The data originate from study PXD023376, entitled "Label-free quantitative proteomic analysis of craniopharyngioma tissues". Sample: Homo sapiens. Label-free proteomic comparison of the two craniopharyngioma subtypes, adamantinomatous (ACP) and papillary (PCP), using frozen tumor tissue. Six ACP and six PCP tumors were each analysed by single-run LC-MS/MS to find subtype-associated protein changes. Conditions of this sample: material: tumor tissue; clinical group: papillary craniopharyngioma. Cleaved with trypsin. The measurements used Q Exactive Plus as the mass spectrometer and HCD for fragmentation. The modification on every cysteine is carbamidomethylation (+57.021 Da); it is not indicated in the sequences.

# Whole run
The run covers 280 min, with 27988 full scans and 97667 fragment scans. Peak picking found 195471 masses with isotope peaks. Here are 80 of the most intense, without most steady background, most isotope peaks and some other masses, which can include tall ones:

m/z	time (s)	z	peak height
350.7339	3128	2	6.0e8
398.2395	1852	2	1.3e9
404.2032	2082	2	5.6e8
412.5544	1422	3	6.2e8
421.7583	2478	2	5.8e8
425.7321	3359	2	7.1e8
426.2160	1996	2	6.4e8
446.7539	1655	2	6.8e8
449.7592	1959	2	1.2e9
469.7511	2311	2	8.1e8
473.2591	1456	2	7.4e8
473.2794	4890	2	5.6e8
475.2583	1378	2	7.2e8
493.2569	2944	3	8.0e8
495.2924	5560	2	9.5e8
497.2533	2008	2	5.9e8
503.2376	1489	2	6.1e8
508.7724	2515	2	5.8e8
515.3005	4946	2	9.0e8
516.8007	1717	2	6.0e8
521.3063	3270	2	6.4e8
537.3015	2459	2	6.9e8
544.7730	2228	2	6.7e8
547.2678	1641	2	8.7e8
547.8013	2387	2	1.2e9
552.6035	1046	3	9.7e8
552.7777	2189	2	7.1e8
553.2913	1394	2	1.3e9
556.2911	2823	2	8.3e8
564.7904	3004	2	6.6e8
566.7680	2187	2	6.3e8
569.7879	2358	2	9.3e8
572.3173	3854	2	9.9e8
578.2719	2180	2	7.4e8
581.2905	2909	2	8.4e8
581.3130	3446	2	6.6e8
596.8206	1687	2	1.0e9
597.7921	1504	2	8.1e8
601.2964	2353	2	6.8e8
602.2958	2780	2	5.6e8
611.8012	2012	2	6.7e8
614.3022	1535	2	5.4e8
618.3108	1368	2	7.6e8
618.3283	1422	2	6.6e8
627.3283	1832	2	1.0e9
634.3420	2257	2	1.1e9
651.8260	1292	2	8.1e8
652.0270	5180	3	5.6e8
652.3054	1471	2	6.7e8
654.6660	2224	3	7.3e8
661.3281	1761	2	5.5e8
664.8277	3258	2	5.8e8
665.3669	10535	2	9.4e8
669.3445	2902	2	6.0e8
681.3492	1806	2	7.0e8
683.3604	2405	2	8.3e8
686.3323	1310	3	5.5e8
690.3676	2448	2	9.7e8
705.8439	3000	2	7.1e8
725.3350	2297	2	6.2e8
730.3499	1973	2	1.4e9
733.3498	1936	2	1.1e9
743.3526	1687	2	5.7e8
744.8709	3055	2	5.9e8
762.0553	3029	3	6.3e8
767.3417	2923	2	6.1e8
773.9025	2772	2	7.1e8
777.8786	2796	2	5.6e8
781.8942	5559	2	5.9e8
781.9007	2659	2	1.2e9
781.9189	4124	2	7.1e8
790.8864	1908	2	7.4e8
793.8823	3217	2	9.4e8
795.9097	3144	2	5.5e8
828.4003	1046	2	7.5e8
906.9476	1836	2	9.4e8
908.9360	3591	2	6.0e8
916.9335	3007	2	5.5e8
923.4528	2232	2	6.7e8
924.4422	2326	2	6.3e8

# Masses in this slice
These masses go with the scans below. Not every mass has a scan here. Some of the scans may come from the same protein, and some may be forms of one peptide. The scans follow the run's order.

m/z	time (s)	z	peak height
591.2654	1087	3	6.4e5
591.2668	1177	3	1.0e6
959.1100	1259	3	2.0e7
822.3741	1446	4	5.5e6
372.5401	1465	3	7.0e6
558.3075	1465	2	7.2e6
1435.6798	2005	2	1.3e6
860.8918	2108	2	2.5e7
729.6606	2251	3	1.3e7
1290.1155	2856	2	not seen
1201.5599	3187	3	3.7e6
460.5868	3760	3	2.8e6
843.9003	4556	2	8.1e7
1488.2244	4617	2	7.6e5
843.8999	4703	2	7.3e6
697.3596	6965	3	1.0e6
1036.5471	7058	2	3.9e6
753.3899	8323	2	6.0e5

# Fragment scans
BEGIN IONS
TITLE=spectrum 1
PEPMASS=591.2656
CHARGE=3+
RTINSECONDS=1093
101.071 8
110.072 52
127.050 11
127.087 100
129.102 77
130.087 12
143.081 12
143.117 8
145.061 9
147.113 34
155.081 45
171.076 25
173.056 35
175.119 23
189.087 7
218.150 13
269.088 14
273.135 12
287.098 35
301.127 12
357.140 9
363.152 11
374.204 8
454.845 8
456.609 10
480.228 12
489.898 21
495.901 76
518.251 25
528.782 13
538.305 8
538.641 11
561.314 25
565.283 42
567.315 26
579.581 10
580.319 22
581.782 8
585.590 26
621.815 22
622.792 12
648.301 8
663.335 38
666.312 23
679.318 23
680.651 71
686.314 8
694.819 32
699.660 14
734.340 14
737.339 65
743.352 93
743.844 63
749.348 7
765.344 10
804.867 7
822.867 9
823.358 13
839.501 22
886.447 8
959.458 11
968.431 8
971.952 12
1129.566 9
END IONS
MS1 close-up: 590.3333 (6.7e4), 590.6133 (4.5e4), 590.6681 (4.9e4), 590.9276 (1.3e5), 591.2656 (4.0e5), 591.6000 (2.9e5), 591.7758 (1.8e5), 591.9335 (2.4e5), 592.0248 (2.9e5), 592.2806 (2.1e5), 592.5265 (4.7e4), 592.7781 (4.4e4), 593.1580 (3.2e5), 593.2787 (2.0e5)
Assigned peaks: {"147.11": "y1", "374.20": "y4", "518.25": "y6", "959.46": "y10", "480.23": "y10++", "1129.57": "y12", "565.28": "y12++", "622.79": "y13++", "666.31": "y14++", "694.82": "y15++", "743.35": "y16++", "495.90": "y16+++", "173.06": "b2", "287.10": "b3", "129.10": "y1-H2O", "130.09": "y1-NH3", "686.31": "y15-NH3++", "734.34": "y16-H2O++", "269.09": "b3-H2O", "145.06": "a2", "585.59": "precursor-NH3+++", "357.14": "int(PGSD)"}
Peptide: DGNPGSDGLP[+15.9949]GRDGSP[+15.9949]GGK [moderate]
Source protein: Collagen alpha-1(III) chain (COL3A1, P02461), if the peptide is right

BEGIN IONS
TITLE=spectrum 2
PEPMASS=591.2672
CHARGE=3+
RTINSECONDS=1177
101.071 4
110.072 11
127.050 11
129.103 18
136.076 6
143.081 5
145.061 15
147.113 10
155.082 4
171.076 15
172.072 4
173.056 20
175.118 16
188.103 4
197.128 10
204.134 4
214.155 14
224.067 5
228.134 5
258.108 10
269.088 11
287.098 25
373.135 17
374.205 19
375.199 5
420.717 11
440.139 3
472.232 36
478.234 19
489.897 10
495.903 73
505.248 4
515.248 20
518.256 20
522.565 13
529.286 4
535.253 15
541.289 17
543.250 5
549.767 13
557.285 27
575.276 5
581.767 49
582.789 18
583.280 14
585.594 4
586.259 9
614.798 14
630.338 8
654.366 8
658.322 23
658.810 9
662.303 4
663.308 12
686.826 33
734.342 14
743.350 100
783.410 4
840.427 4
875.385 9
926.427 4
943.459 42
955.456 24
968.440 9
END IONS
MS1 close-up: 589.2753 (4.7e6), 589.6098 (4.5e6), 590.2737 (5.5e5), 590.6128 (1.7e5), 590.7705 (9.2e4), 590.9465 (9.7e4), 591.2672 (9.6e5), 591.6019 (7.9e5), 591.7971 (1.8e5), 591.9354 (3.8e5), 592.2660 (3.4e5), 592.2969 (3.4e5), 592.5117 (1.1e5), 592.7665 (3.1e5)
Assigned peaks: {"147.11": "y1", "204.13": "y2", "374.21": "y4", "518.26": "y6", "943.46": "y10", "472.23": "y10++", "557.29": "y12++", "614.80": "y13++", "658.32": "y14++", "686.83": "y15++", "743.35": "y16++", "495.90": "y16+++", "173.06": "b2", "287.10": "b3", "129.10": "y1-H2O", "926.43": "y10-NH3", "734.34": "y16-H2O++", "269.09": "b3-H2O", "440.14": "b5-NH3", "145.06": "a2", "585.59": "precursor-NH3+++", "143.08": "int(P[+15.9949]G-CO)", "155.08": "int(PG)", "171.08": "int(P[+15.9949]G)", "172.07": "int(GN)", "258.11": "int(P[+15.9949]GS)", "373.14": "int(P[+15.9949]GSD)"}
Peptide: DGNP[+15.9949]GSDGLPGRDGSP[+15.9949]GGK [moderate]
Source protein: Collagen alpha-1(III) chain (COL3A1, P02461), if the peptide is right

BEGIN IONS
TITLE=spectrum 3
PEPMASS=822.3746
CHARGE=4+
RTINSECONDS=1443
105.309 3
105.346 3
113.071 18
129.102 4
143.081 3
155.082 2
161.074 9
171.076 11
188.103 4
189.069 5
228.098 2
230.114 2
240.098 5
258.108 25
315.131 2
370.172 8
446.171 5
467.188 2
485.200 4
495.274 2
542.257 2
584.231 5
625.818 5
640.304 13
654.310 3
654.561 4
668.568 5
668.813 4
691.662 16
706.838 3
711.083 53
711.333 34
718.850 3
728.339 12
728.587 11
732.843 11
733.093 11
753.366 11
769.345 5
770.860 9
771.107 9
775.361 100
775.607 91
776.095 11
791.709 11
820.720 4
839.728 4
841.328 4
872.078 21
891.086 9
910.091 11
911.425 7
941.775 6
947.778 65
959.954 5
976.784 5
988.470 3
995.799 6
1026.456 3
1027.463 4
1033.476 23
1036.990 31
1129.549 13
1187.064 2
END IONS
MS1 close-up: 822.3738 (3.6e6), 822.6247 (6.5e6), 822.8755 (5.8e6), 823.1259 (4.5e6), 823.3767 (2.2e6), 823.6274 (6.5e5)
Assigned peaks: {"625.82": "y13++", "718.85": "y15++", "911.43": "y19++", "959.95": "y20++", "640.30": "y20+++", "988.47": "y21++", "1036.99": "y22++", "691.66": "y22+++", "1129.55": "y24++", "753.37": "y24+++", "1187.06": "y25++", "791.71": "y25+++", "820.72": "y26+++", "839.73": "y27+++", "872.08": "y28+++", "891.09": "y29+++", "910.09": "y30+++", "947.78": "y31+++", "976.78": "y32+++", "995.80": "y33+++", "1033.48": "y34+++", "775.36": "y34++++", "189.07": "b2", "446.17": "b5", "161.07": "a2", "228.10": "int(P[+15.9949]GG)", "240.10": "int(P[+15.9949]GS-H2O)", "258.11": "int(P[+15.9949]GS)", "315.13": "int(QGE)", "485.20": "int(P[+15.9949]GSP[+15.9949]GG)", "542.26": "int(PGSDGK)", "775.61": "y34++++ isotope"}
Peptide: GMP[+15.9949]GSP[+15.9949]GGPGSDGKPGPP[+15.9949]GSQGESGRP[+15.9949]GPP[+15.9949]GPSGPR [very low]
Source protein: Collagen alpha-1(III) chain (COL3A1, P02461), if the peptide is right

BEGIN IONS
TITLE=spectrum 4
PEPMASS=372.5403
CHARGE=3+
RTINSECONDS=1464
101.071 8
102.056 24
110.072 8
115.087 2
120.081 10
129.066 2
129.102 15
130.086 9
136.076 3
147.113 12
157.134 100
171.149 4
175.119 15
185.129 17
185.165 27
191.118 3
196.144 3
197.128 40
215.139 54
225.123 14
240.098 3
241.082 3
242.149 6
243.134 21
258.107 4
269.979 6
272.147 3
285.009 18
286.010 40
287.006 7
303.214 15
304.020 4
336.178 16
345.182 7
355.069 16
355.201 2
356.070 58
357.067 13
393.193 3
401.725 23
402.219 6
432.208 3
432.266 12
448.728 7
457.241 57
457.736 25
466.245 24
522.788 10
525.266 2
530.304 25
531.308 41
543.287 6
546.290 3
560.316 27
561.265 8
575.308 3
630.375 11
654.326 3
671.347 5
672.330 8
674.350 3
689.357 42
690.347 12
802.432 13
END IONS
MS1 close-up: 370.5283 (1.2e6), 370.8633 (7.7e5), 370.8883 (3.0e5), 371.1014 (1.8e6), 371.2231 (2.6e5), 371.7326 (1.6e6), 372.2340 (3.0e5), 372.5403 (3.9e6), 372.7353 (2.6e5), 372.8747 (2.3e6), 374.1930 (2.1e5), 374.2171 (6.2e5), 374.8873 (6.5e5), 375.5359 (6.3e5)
Assigned peaks: {"147.11": "y1", "303.21": "y2", "560.32": "y4", "689.36": "y5", "345.18": "y5++", "802.43": "y6", "401.73": "y6++", "466.25": "y7++", "522.79": "y8++", "185.13": "b2", "129.10": "y1-H2O", "130.09": "y1-NH3", "543.29": "y4-NH3", "272.15": "y4-NH3++", "671.35": "y5-H2O", "672.33": "y5-NH3", "336.18": "y5-H2O++", "457.24": "y7-H2O++", "457.74": "y7-NH3++", "157.13": "a2", "215.14": "int(LE-CO)", "225.12": "int(LE-H2O)", "240.10": "int(EQ-H2O)", "243.13": "int(LE)", "258.11": "int(EQ)", "101.07": "Imm-Q", "102.06": "Imm-E"}
Peptide: ALELEQERK [very high]
Source protein: Moesin (MSN, P26038)

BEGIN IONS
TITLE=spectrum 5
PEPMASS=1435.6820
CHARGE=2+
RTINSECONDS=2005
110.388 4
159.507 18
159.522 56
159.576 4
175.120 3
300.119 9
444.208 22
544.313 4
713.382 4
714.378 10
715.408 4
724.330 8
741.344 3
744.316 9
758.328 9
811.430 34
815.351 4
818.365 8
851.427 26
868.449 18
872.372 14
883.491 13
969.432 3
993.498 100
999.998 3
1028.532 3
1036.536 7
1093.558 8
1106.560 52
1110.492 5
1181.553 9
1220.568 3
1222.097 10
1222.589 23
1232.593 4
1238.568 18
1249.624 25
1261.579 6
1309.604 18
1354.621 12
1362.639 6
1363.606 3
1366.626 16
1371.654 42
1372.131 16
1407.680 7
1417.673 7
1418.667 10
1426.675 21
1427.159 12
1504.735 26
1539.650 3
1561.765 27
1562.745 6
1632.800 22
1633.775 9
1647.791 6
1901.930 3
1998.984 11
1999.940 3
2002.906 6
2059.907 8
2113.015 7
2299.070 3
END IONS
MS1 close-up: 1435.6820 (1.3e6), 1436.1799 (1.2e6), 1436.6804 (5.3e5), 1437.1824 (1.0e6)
Assigned peaks: {"544.31": "y5", "714.38": "y7", "811.43": "y8", "868.45": "y9", "1036.54": "y11", "1093.56": "y12", "1407.68": "y16", "1504.74": "y17", "1561.77": "y18", "1632.80": "y19", "1901.93": "y22", "1222.10": "y28++", "1371.65": "y31++", "969.43": "b11", "1238.57": "b14", "1309.60": "b15", "1366.63": "b16", "1633.78": "b19", "2002.91": "b24", "2059.91": "b25", "1220.57": "b29++", "1362.64": "b32++", "851.43": "y9-NH3", "724.33": "b8-H2O", "1426.68": "precursor-H2O++", "1427.16": "precursor-NH3++", "300.12": "int(P[+15.9949]GE)", "444.21": "int(EKGE)", "1222.59": "y28++ isotope"}
Peptide: GAP[+15.9949]GEKGEGGP[+15.9949]P[+15.9949]GVAGPP[+15.9949]GGSGPAGPP[+15.9949]GP[+15.9949]QGVK [moderate]
Source protein: Collagen alpha-1(III) chain (COL3A1, P02461), if the peptide is right

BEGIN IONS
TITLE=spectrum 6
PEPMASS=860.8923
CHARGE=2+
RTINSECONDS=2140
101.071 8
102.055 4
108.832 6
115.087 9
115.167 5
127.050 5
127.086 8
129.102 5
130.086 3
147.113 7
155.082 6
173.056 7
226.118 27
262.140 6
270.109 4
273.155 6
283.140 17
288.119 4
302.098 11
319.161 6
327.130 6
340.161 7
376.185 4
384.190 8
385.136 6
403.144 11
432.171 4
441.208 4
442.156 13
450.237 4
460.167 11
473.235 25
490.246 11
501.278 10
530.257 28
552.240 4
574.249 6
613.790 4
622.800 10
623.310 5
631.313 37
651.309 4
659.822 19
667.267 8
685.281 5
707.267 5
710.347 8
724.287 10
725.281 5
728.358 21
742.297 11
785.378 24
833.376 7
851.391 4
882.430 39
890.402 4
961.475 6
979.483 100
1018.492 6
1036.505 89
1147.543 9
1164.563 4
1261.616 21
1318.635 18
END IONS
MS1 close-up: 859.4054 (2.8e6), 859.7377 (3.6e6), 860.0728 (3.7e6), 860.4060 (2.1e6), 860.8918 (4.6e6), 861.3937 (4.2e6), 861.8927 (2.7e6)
Assigned peaks: {"147.11": "y1", "262.14": "y2", "319.16": "y3", "376.19": "y4", "473.24": "y5", "530.26": "y6", "728.36": "y8", "785.38": "y9", "882.43": "y10", "979.48": "y11", "490.25": "y11++", "1036.51": "y12", "1164.56": "y13", "1261.62": "y14", "1318.64": "y15", "659.82": "y15++", "710.35": "y16++", "173.06": "b2", "302.10": "b3", "403.14": "b4", "460.17": "b5", "685.28": "b7", "742.30": "b8", "129.10": "y1-H2O", "130.09": "y1-NH3", "384.19": "y9-H2O++", "961.48": "y11-H2O", "1018.49": "y12-H2O", "1147.54": "y13-NH3", "622.80": "y14-NH3++", "651.31": "y15-NH3++", "385.14": "b4-H2O", "442.16": "b5-H2O", "667.27": "b7-H2O", "724.29": "b8-H2O", "432.17": "a5", "127.09": "int(GP-CO)", "155.08": "int(GP)", "226.12": "int(PQ)", "270.11": "int(GET-H2O)", "283.14": "int(GPQ)", "288.12": "int(GET)", "327.13": "int(PGGD)", "340.16": "int(GPQG)", "450.24": "int(PPGPT)", "101.07": "Imm-Q", "102.06": "Imm-E"}
Peptide: N[+0.9840]GETGPQGPPGPTGPGGDK [very high]
Source protein: Collagen alpha-1(III) chain (COL3A1, P02461)

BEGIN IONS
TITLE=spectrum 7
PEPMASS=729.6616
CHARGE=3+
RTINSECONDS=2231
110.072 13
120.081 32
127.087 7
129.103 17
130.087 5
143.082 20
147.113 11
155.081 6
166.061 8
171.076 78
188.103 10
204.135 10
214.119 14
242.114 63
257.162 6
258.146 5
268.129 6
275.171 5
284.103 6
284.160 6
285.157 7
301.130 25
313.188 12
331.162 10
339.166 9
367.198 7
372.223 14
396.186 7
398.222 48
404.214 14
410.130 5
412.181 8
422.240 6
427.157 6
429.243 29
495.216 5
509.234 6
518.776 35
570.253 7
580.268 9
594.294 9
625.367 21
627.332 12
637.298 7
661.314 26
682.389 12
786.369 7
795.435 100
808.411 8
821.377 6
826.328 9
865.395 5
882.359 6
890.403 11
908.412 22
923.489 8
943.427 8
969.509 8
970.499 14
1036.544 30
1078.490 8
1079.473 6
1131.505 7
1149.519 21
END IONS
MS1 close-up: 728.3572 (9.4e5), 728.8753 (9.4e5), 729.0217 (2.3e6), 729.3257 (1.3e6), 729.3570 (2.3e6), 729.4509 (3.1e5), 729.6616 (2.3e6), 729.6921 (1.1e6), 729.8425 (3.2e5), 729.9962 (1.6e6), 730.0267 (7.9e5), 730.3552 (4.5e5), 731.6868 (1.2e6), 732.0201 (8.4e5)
Assigned peaks: {"147.11": "y1", "275.17": "y2", "422.24": "y3", "943.43": "y15++", "301.13": "b2", "826.33": "b13++", "129.10": "y1-H2O", "130.09": "y1-NH3", "257.16": "y2-H2O", "258.15": "y2-NH3", "110.07": "Imm-H", "120.08": "Imm-F"}
Peptide: YHTCHNEHSNLEELFQK selected as M+1 [high]
Source protein: Transmembrane protein 87B (TMEM87B, Q96K49)

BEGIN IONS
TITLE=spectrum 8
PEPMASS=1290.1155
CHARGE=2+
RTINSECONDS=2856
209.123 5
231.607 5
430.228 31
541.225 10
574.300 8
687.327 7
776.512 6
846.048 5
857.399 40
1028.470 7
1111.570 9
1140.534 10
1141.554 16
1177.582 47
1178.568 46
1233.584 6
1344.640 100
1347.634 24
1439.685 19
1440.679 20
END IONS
Assigned peaks: no ion series assigned
Peptide: not identified

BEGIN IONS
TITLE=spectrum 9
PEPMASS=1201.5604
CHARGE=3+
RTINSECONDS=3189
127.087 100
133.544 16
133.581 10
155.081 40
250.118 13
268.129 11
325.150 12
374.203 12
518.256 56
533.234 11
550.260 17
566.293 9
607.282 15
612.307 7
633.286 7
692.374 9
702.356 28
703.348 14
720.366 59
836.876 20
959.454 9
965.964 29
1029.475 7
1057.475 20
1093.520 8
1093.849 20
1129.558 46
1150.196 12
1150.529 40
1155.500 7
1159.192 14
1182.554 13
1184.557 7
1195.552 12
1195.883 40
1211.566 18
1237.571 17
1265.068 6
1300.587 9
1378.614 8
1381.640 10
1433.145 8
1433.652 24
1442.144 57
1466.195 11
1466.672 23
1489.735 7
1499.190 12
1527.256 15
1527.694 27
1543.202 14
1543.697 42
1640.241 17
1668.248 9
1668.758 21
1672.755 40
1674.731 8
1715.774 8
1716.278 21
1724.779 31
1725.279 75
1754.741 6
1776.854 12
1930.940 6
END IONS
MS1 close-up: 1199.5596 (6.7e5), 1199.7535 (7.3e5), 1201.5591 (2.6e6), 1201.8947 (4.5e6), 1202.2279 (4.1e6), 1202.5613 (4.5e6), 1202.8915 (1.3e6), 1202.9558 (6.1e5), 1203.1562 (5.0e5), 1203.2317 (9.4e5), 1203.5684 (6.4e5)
Assigned peaks: {"374.20": "y4", "518.26": "y6", "633.29": "y7", "959.45": "y10", "1129.56": "y12", "1672.76": "y18", "836.88": "y18++", "1057.48": "y22++", "1150.53": "y24++", "1265.07": "y27++", "1300.59": "y28++", "1442.14": "y31++", "1668.25": "y36++", "1724.78": "y37++", "1150.20": "y37+++", "1182.55": "y38+++", "155.08": "b2", "268.13": "b3", "325.15": "b4", "550.26": "b6", "607.28": "b7", "720.37": "b8", "1489.74": "b17", "1930.94": "b21", "965.96": "b21++", "1237.57": "b27++", "1543.20": "b33++", "1433.15": "y31-H2O++", "1433.65": "y31-NH3++", "1715.77": "y37-H2O++", "1716.28": "y37-NH3++", "250.12": "b3-H2O", "533.23": "b6-NH3", "702.36": "b8-H2O", "703.35": "b8-NH3", "127.09": "a2", "692.37": "a8", "1195.55": "precursor-H2O+++", "1195.88": "precursor-NH3+++", "566.29": "int(P[+15.9949]GPQGL)", "1543.70": "b33++ isotope", "1668.76": "y36++ isotope", "1725.28": "y37++ isotope"}
Peptide: GPP[+15.9949]GPQGLP[+15.9949]GLAGTAGEP[+15.9949]GRDGNP[+15.9949]GSDGLP[+15.9949]GRDGSP[+15.9949]GGK [low]
Source protein: Collagen alpha-1(III) chain (COL3A1, P02461), if the peptide is right

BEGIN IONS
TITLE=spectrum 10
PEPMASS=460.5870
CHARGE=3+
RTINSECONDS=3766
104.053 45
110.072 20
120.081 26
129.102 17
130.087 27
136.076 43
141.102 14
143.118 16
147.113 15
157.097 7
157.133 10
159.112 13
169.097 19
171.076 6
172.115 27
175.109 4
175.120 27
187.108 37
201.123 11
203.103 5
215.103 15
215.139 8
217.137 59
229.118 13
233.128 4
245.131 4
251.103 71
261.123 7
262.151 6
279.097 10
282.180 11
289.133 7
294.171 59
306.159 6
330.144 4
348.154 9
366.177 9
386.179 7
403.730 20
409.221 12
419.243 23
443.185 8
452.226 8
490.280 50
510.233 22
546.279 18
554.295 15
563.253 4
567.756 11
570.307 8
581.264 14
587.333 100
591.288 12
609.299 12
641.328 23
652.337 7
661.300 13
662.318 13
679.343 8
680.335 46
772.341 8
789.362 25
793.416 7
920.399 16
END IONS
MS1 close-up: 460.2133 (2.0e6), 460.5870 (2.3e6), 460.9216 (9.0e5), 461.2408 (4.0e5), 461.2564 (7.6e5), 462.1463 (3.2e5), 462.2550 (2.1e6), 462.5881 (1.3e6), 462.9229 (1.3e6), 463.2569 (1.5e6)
Assigned peaks: {"175.12": "y1", "306.16": "y2", "419.24": "y3", "490.28": "y4", "587.33": "y5", "294.17": "y5++", "229.12": "b2", "366.18": "b3", "510.23": "b5", "609.30": "b6", "680.34": "b7", "793.42": "b8", "289.13": "y2-NH3", "570.31": "y5-NH3", "591.29": "b6-H2O", "201.12": "a2", "652.34": "a7", "141.10": "int(PA-CO)", "159.11": "int(SV-CO)", "169.10": "int(PA)", "187.11": "int(SV)", "217.14": "int(IM-CO)", "245.13": "int(IM)", "282.18": "int(ALP)", "104.05": "Imm-M", "110.07": "Imm-H"}
Peptide: VEHGSVALPAIMR [very high]
Source protein: Talin-1 (TLN1, Q9Y490)

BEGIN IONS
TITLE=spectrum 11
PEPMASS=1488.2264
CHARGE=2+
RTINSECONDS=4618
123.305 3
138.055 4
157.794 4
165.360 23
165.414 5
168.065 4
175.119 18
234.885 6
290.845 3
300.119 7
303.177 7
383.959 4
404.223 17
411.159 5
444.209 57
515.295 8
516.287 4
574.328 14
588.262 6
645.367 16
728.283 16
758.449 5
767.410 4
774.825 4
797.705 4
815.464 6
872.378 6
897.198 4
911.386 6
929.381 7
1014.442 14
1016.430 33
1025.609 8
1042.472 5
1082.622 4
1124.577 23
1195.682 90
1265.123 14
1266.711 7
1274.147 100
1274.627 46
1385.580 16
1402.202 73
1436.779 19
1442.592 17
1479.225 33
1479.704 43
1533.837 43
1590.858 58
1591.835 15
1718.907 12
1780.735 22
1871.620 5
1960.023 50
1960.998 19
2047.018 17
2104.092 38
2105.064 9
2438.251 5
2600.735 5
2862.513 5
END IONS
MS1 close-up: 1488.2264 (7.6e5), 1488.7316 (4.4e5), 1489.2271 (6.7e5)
Assigned peaks: no ion series assigned
Peptide: unassigned

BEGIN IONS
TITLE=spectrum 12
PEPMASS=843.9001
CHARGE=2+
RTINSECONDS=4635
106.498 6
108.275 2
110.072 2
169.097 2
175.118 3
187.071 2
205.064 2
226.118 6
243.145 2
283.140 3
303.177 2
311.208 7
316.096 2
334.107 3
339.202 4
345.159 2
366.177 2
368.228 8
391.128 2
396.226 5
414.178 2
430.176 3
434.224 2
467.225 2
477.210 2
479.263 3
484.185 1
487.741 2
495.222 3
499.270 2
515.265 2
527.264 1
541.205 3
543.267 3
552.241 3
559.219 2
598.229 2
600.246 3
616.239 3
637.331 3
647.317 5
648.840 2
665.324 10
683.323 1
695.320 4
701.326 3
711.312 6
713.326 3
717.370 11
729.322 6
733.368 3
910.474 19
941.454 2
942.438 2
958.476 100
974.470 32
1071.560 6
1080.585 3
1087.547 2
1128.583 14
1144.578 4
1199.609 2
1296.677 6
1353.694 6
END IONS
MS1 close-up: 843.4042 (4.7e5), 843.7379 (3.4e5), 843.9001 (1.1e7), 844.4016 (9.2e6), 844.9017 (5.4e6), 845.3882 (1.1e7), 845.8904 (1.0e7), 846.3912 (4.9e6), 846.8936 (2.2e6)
Assigned peaks: {"175.12": "y1", "303.18": "y3", "717.37": "y7", "958.48": "y10", "1071.56": "y11", "1128.58": "y12", "1199.61": "y13", "1296.68": "y14", "648.84": "y14++", "1353.69": "y15", "187.07": "b2", "334.11": "b3", "391.13": "b4", "559.22": "b6", "616.24": "b7", "729.32": "b8", "941.45": "y10-NH3", "316.10": "b3-H2O", "495.22": "b6-CH4SO", "541.21": "b6-H2O", "552.24": "b7-CH4SO", "598.23": "b7-H2O", "665.32": "b8-CH4SO", "711.31": "b8-H2O", "701.33": "a8", "169.10": "int(PA)", "205.06": "int(M[+15.9949]G)", "226.12": "int(GPA)", "283.14": "int(GPAG)", "339.20": "int(PAGI)"}
Peptide: GEM[+15.9949]GPAGIP[+15.9949]GAP[+15.9949]GLMGAR [low]
Source protein: Collagen alpha-1(III) chain (COL3A1, P02461), if the peptide is right

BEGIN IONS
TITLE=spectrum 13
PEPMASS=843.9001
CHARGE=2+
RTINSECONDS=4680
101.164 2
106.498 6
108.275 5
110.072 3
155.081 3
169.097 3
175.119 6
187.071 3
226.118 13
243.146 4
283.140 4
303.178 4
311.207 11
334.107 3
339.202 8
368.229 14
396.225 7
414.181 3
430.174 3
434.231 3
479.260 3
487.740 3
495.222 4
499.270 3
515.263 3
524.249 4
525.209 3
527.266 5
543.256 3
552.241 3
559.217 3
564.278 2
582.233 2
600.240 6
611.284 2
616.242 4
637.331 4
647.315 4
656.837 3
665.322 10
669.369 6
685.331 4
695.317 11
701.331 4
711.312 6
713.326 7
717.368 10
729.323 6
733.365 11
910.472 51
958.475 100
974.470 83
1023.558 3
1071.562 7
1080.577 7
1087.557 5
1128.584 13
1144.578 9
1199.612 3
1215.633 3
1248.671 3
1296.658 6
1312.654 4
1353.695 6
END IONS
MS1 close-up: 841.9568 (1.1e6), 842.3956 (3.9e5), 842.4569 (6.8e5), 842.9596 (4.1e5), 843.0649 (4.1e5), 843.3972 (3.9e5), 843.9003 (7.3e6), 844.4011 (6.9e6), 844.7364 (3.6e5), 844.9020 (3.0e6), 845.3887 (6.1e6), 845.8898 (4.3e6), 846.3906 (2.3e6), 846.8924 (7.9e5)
Assigned peaks: {"175.12": "y1", "303.18": "y3", "717.37": "y7", "958.48": "y10", "1071.56": "y11", "1128.58": "y12", "1199.61": "y13", "1296.66": "y14", "1353.70": "y15", "187.07": "b2", "334.11": "b3", "559.22": "b6", "616.24": "b7", "729.32": "b8", "495.22": "b6-CH4SO", "552.24": "b7-CH4SO", "665.32": "b8-CH4SO", "711.31": "b8-H2O", "701.33": "a8", "226.12": "int(GPA)", "283.14": "int(GPAG)", "339.20": "int(PAGI)", "543.26": "int(P[+15.9949]GLMGA)"}
Peptide: GEM[+15.9949]GPAGIP[+15.9949]GAP[+15.9949]GLMGAR [low] / GEM[+15.9949]GPAGIPGAP[+15.9949]GLM[+15.9949]GAR [very low] / GEM[+15.9949]GPAGIP[+15.9949]GAPGLM[+15.9949]GAR [very low] / GEMGPAGIP[+15.9949]GAP[+15.9949]GLM[+15.9949]GAR [very low]
Source protein: Collagen alpha-1(III) chain (COL3A1, P02461), if the peptide is right

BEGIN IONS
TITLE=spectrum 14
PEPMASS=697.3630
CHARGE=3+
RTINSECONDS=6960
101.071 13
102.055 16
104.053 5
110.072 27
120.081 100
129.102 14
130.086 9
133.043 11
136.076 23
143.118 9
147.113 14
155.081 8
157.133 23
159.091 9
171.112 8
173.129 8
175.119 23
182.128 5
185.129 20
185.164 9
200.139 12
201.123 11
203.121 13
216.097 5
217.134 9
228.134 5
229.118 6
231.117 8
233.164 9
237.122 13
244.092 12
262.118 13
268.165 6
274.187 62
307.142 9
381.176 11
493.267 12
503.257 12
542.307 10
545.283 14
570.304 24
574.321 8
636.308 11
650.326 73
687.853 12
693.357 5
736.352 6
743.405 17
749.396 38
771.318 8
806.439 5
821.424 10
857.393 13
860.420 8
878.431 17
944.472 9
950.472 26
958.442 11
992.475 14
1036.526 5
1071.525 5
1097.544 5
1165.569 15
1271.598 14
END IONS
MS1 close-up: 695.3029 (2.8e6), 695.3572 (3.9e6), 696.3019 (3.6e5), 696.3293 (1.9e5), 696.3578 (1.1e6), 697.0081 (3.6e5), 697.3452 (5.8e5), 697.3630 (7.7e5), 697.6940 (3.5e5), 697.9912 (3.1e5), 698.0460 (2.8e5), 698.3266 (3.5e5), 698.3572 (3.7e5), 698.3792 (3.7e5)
Assigned peaks: {"147.11": "y1", "307.14": "y2", "857.39": "y7", "958.44": "y8", "1071.53": "y9", "1271.60": "y11", "636.31": "y11++", "736.35": "y13++", "821.42": "y15++", "185.13": "b2", "129.10": "y1-H2O", "130.09": "y1-NH3", "944.47": "y17-H2O++", "268.17": "b3-H2O", "157.13": "a2", "101.07": "Imm-Q", "102.06": "Imm-E", "110.07": "Imm-H", "133.04": "Imm-C(cam)", "136.08": "Imm-Y"}
Peptide: LATYGITVAELTGDHQLCK [high]
Source protein: U5 small nuclear ribonucleoprotein 200 kDa helicase (SNRNP200, O75643)

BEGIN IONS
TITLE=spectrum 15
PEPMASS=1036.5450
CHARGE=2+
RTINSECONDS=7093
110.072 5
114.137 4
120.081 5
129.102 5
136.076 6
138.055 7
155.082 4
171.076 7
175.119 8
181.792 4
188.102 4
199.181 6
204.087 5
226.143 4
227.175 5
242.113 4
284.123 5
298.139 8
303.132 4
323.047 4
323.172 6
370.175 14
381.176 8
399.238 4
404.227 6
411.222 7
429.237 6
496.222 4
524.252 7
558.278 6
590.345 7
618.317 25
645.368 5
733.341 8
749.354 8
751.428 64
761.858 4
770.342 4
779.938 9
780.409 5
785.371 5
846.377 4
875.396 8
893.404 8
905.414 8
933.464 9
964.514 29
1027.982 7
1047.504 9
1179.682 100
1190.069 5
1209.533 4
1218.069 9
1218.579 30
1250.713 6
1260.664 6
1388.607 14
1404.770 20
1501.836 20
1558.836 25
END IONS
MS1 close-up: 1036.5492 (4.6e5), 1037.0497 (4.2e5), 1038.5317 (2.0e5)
Assigned peaks: no ion series assigned
Peptide: none found

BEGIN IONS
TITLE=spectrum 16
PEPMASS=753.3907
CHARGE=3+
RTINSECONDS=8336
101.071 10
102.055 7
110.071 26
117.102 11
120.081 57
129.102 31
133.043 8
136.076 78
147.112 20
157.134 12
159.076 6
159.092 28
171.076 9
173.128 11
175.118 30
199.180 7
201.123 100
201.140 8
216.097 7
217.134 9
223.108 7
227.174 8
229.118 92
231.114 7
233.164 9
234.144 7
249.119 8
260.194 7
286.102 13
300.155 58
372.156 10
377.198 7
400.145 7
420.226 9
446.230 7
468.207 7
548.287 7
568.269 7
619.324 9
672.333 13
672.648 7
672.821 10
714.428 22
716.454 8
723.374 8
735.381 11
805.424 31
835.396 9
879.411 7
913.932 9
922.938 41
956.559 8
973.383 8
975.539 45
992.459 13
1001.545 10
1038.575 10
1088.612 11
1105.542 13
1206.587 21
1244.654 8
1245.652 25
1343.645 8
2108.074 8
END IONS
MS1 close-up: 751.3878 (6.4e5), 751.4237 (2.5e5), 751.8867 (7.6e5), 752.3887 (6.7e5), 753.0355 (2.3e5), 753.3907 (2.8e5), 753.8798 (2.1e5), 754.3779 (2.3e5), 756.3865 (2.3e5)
Assigned peaks: no ion series assigned
Peptide: unidentified

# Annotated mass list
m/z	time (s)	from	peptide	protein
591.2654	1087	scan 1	DGNPGSDGLP[+15.9949]GRDGSP[+15.9949]GGK (uncertain)	COL3A1, if the peptide is right
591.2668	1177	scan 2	DGNP[+15.9949]GSDGLPGRDGSP[+15.9949]GGK (uncertain)	COL3A1, if the peptide is right
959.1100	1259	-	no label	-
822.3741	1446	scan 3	GMP[+15.9949]GSP[+15.9949]GGPGSDGKPGPP[+15.9949]GSQGESGRP[+15.9949]GPP[+15.9949]GPSGPR (only a guess)	COL3A1, if the peptide is right
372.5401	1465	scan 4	ALELEQERK	MSN
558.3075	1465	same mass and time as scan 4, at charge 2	ALELEQERK	MSN
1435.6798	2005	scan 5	GAP[+15.9949]GEKGEGGP[+15.9949]P[+15.9949]GVAGPP[+15.9949]GGSGPAGPP[+15.9949]GP[+15.9949]QGVK (uncertain)	COL3A1, if the peptide is right
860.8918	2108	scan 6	N[+0.9840]GETGPQGPPGPTGPGGDK	COL3A1
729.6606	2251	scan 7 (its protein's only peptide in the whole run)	YHTCHNEHSNLEELFQK selected as M+1	TMEM87B (rests on one peptide)
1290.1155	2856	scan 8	no label	-
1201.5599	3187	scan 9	GPP[+15.9949]GPQGLP[+15.9949]GLAGTAGEP[+15.9949]GRDGNP[+15.9949]GSDGLP[+15.9949]GRDGSP[+15.9949]GGK (only a guess)	COL3A1, if the peptide is right
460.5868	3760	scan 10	VEHGSVALPAIMR	TLN1
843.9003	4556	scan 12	GEM[+15.9949]GPAGIP[+15.9949]GAP[+15.9949]GLMGAR (only a guess)	COL3A1, if the peptide is right
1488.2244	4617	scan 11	no label	-
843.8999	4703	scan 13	GEM[+15.9949]GPAGIP[+15.9949]GAP[+15.9949]GLMGAR (only a guess)	COL3A1, if the peptide is right
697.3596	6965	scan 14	LATYGITVAELTGDHQLCK	SNRNP200
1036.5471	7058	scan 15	no label	-
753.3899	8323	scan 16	no label	-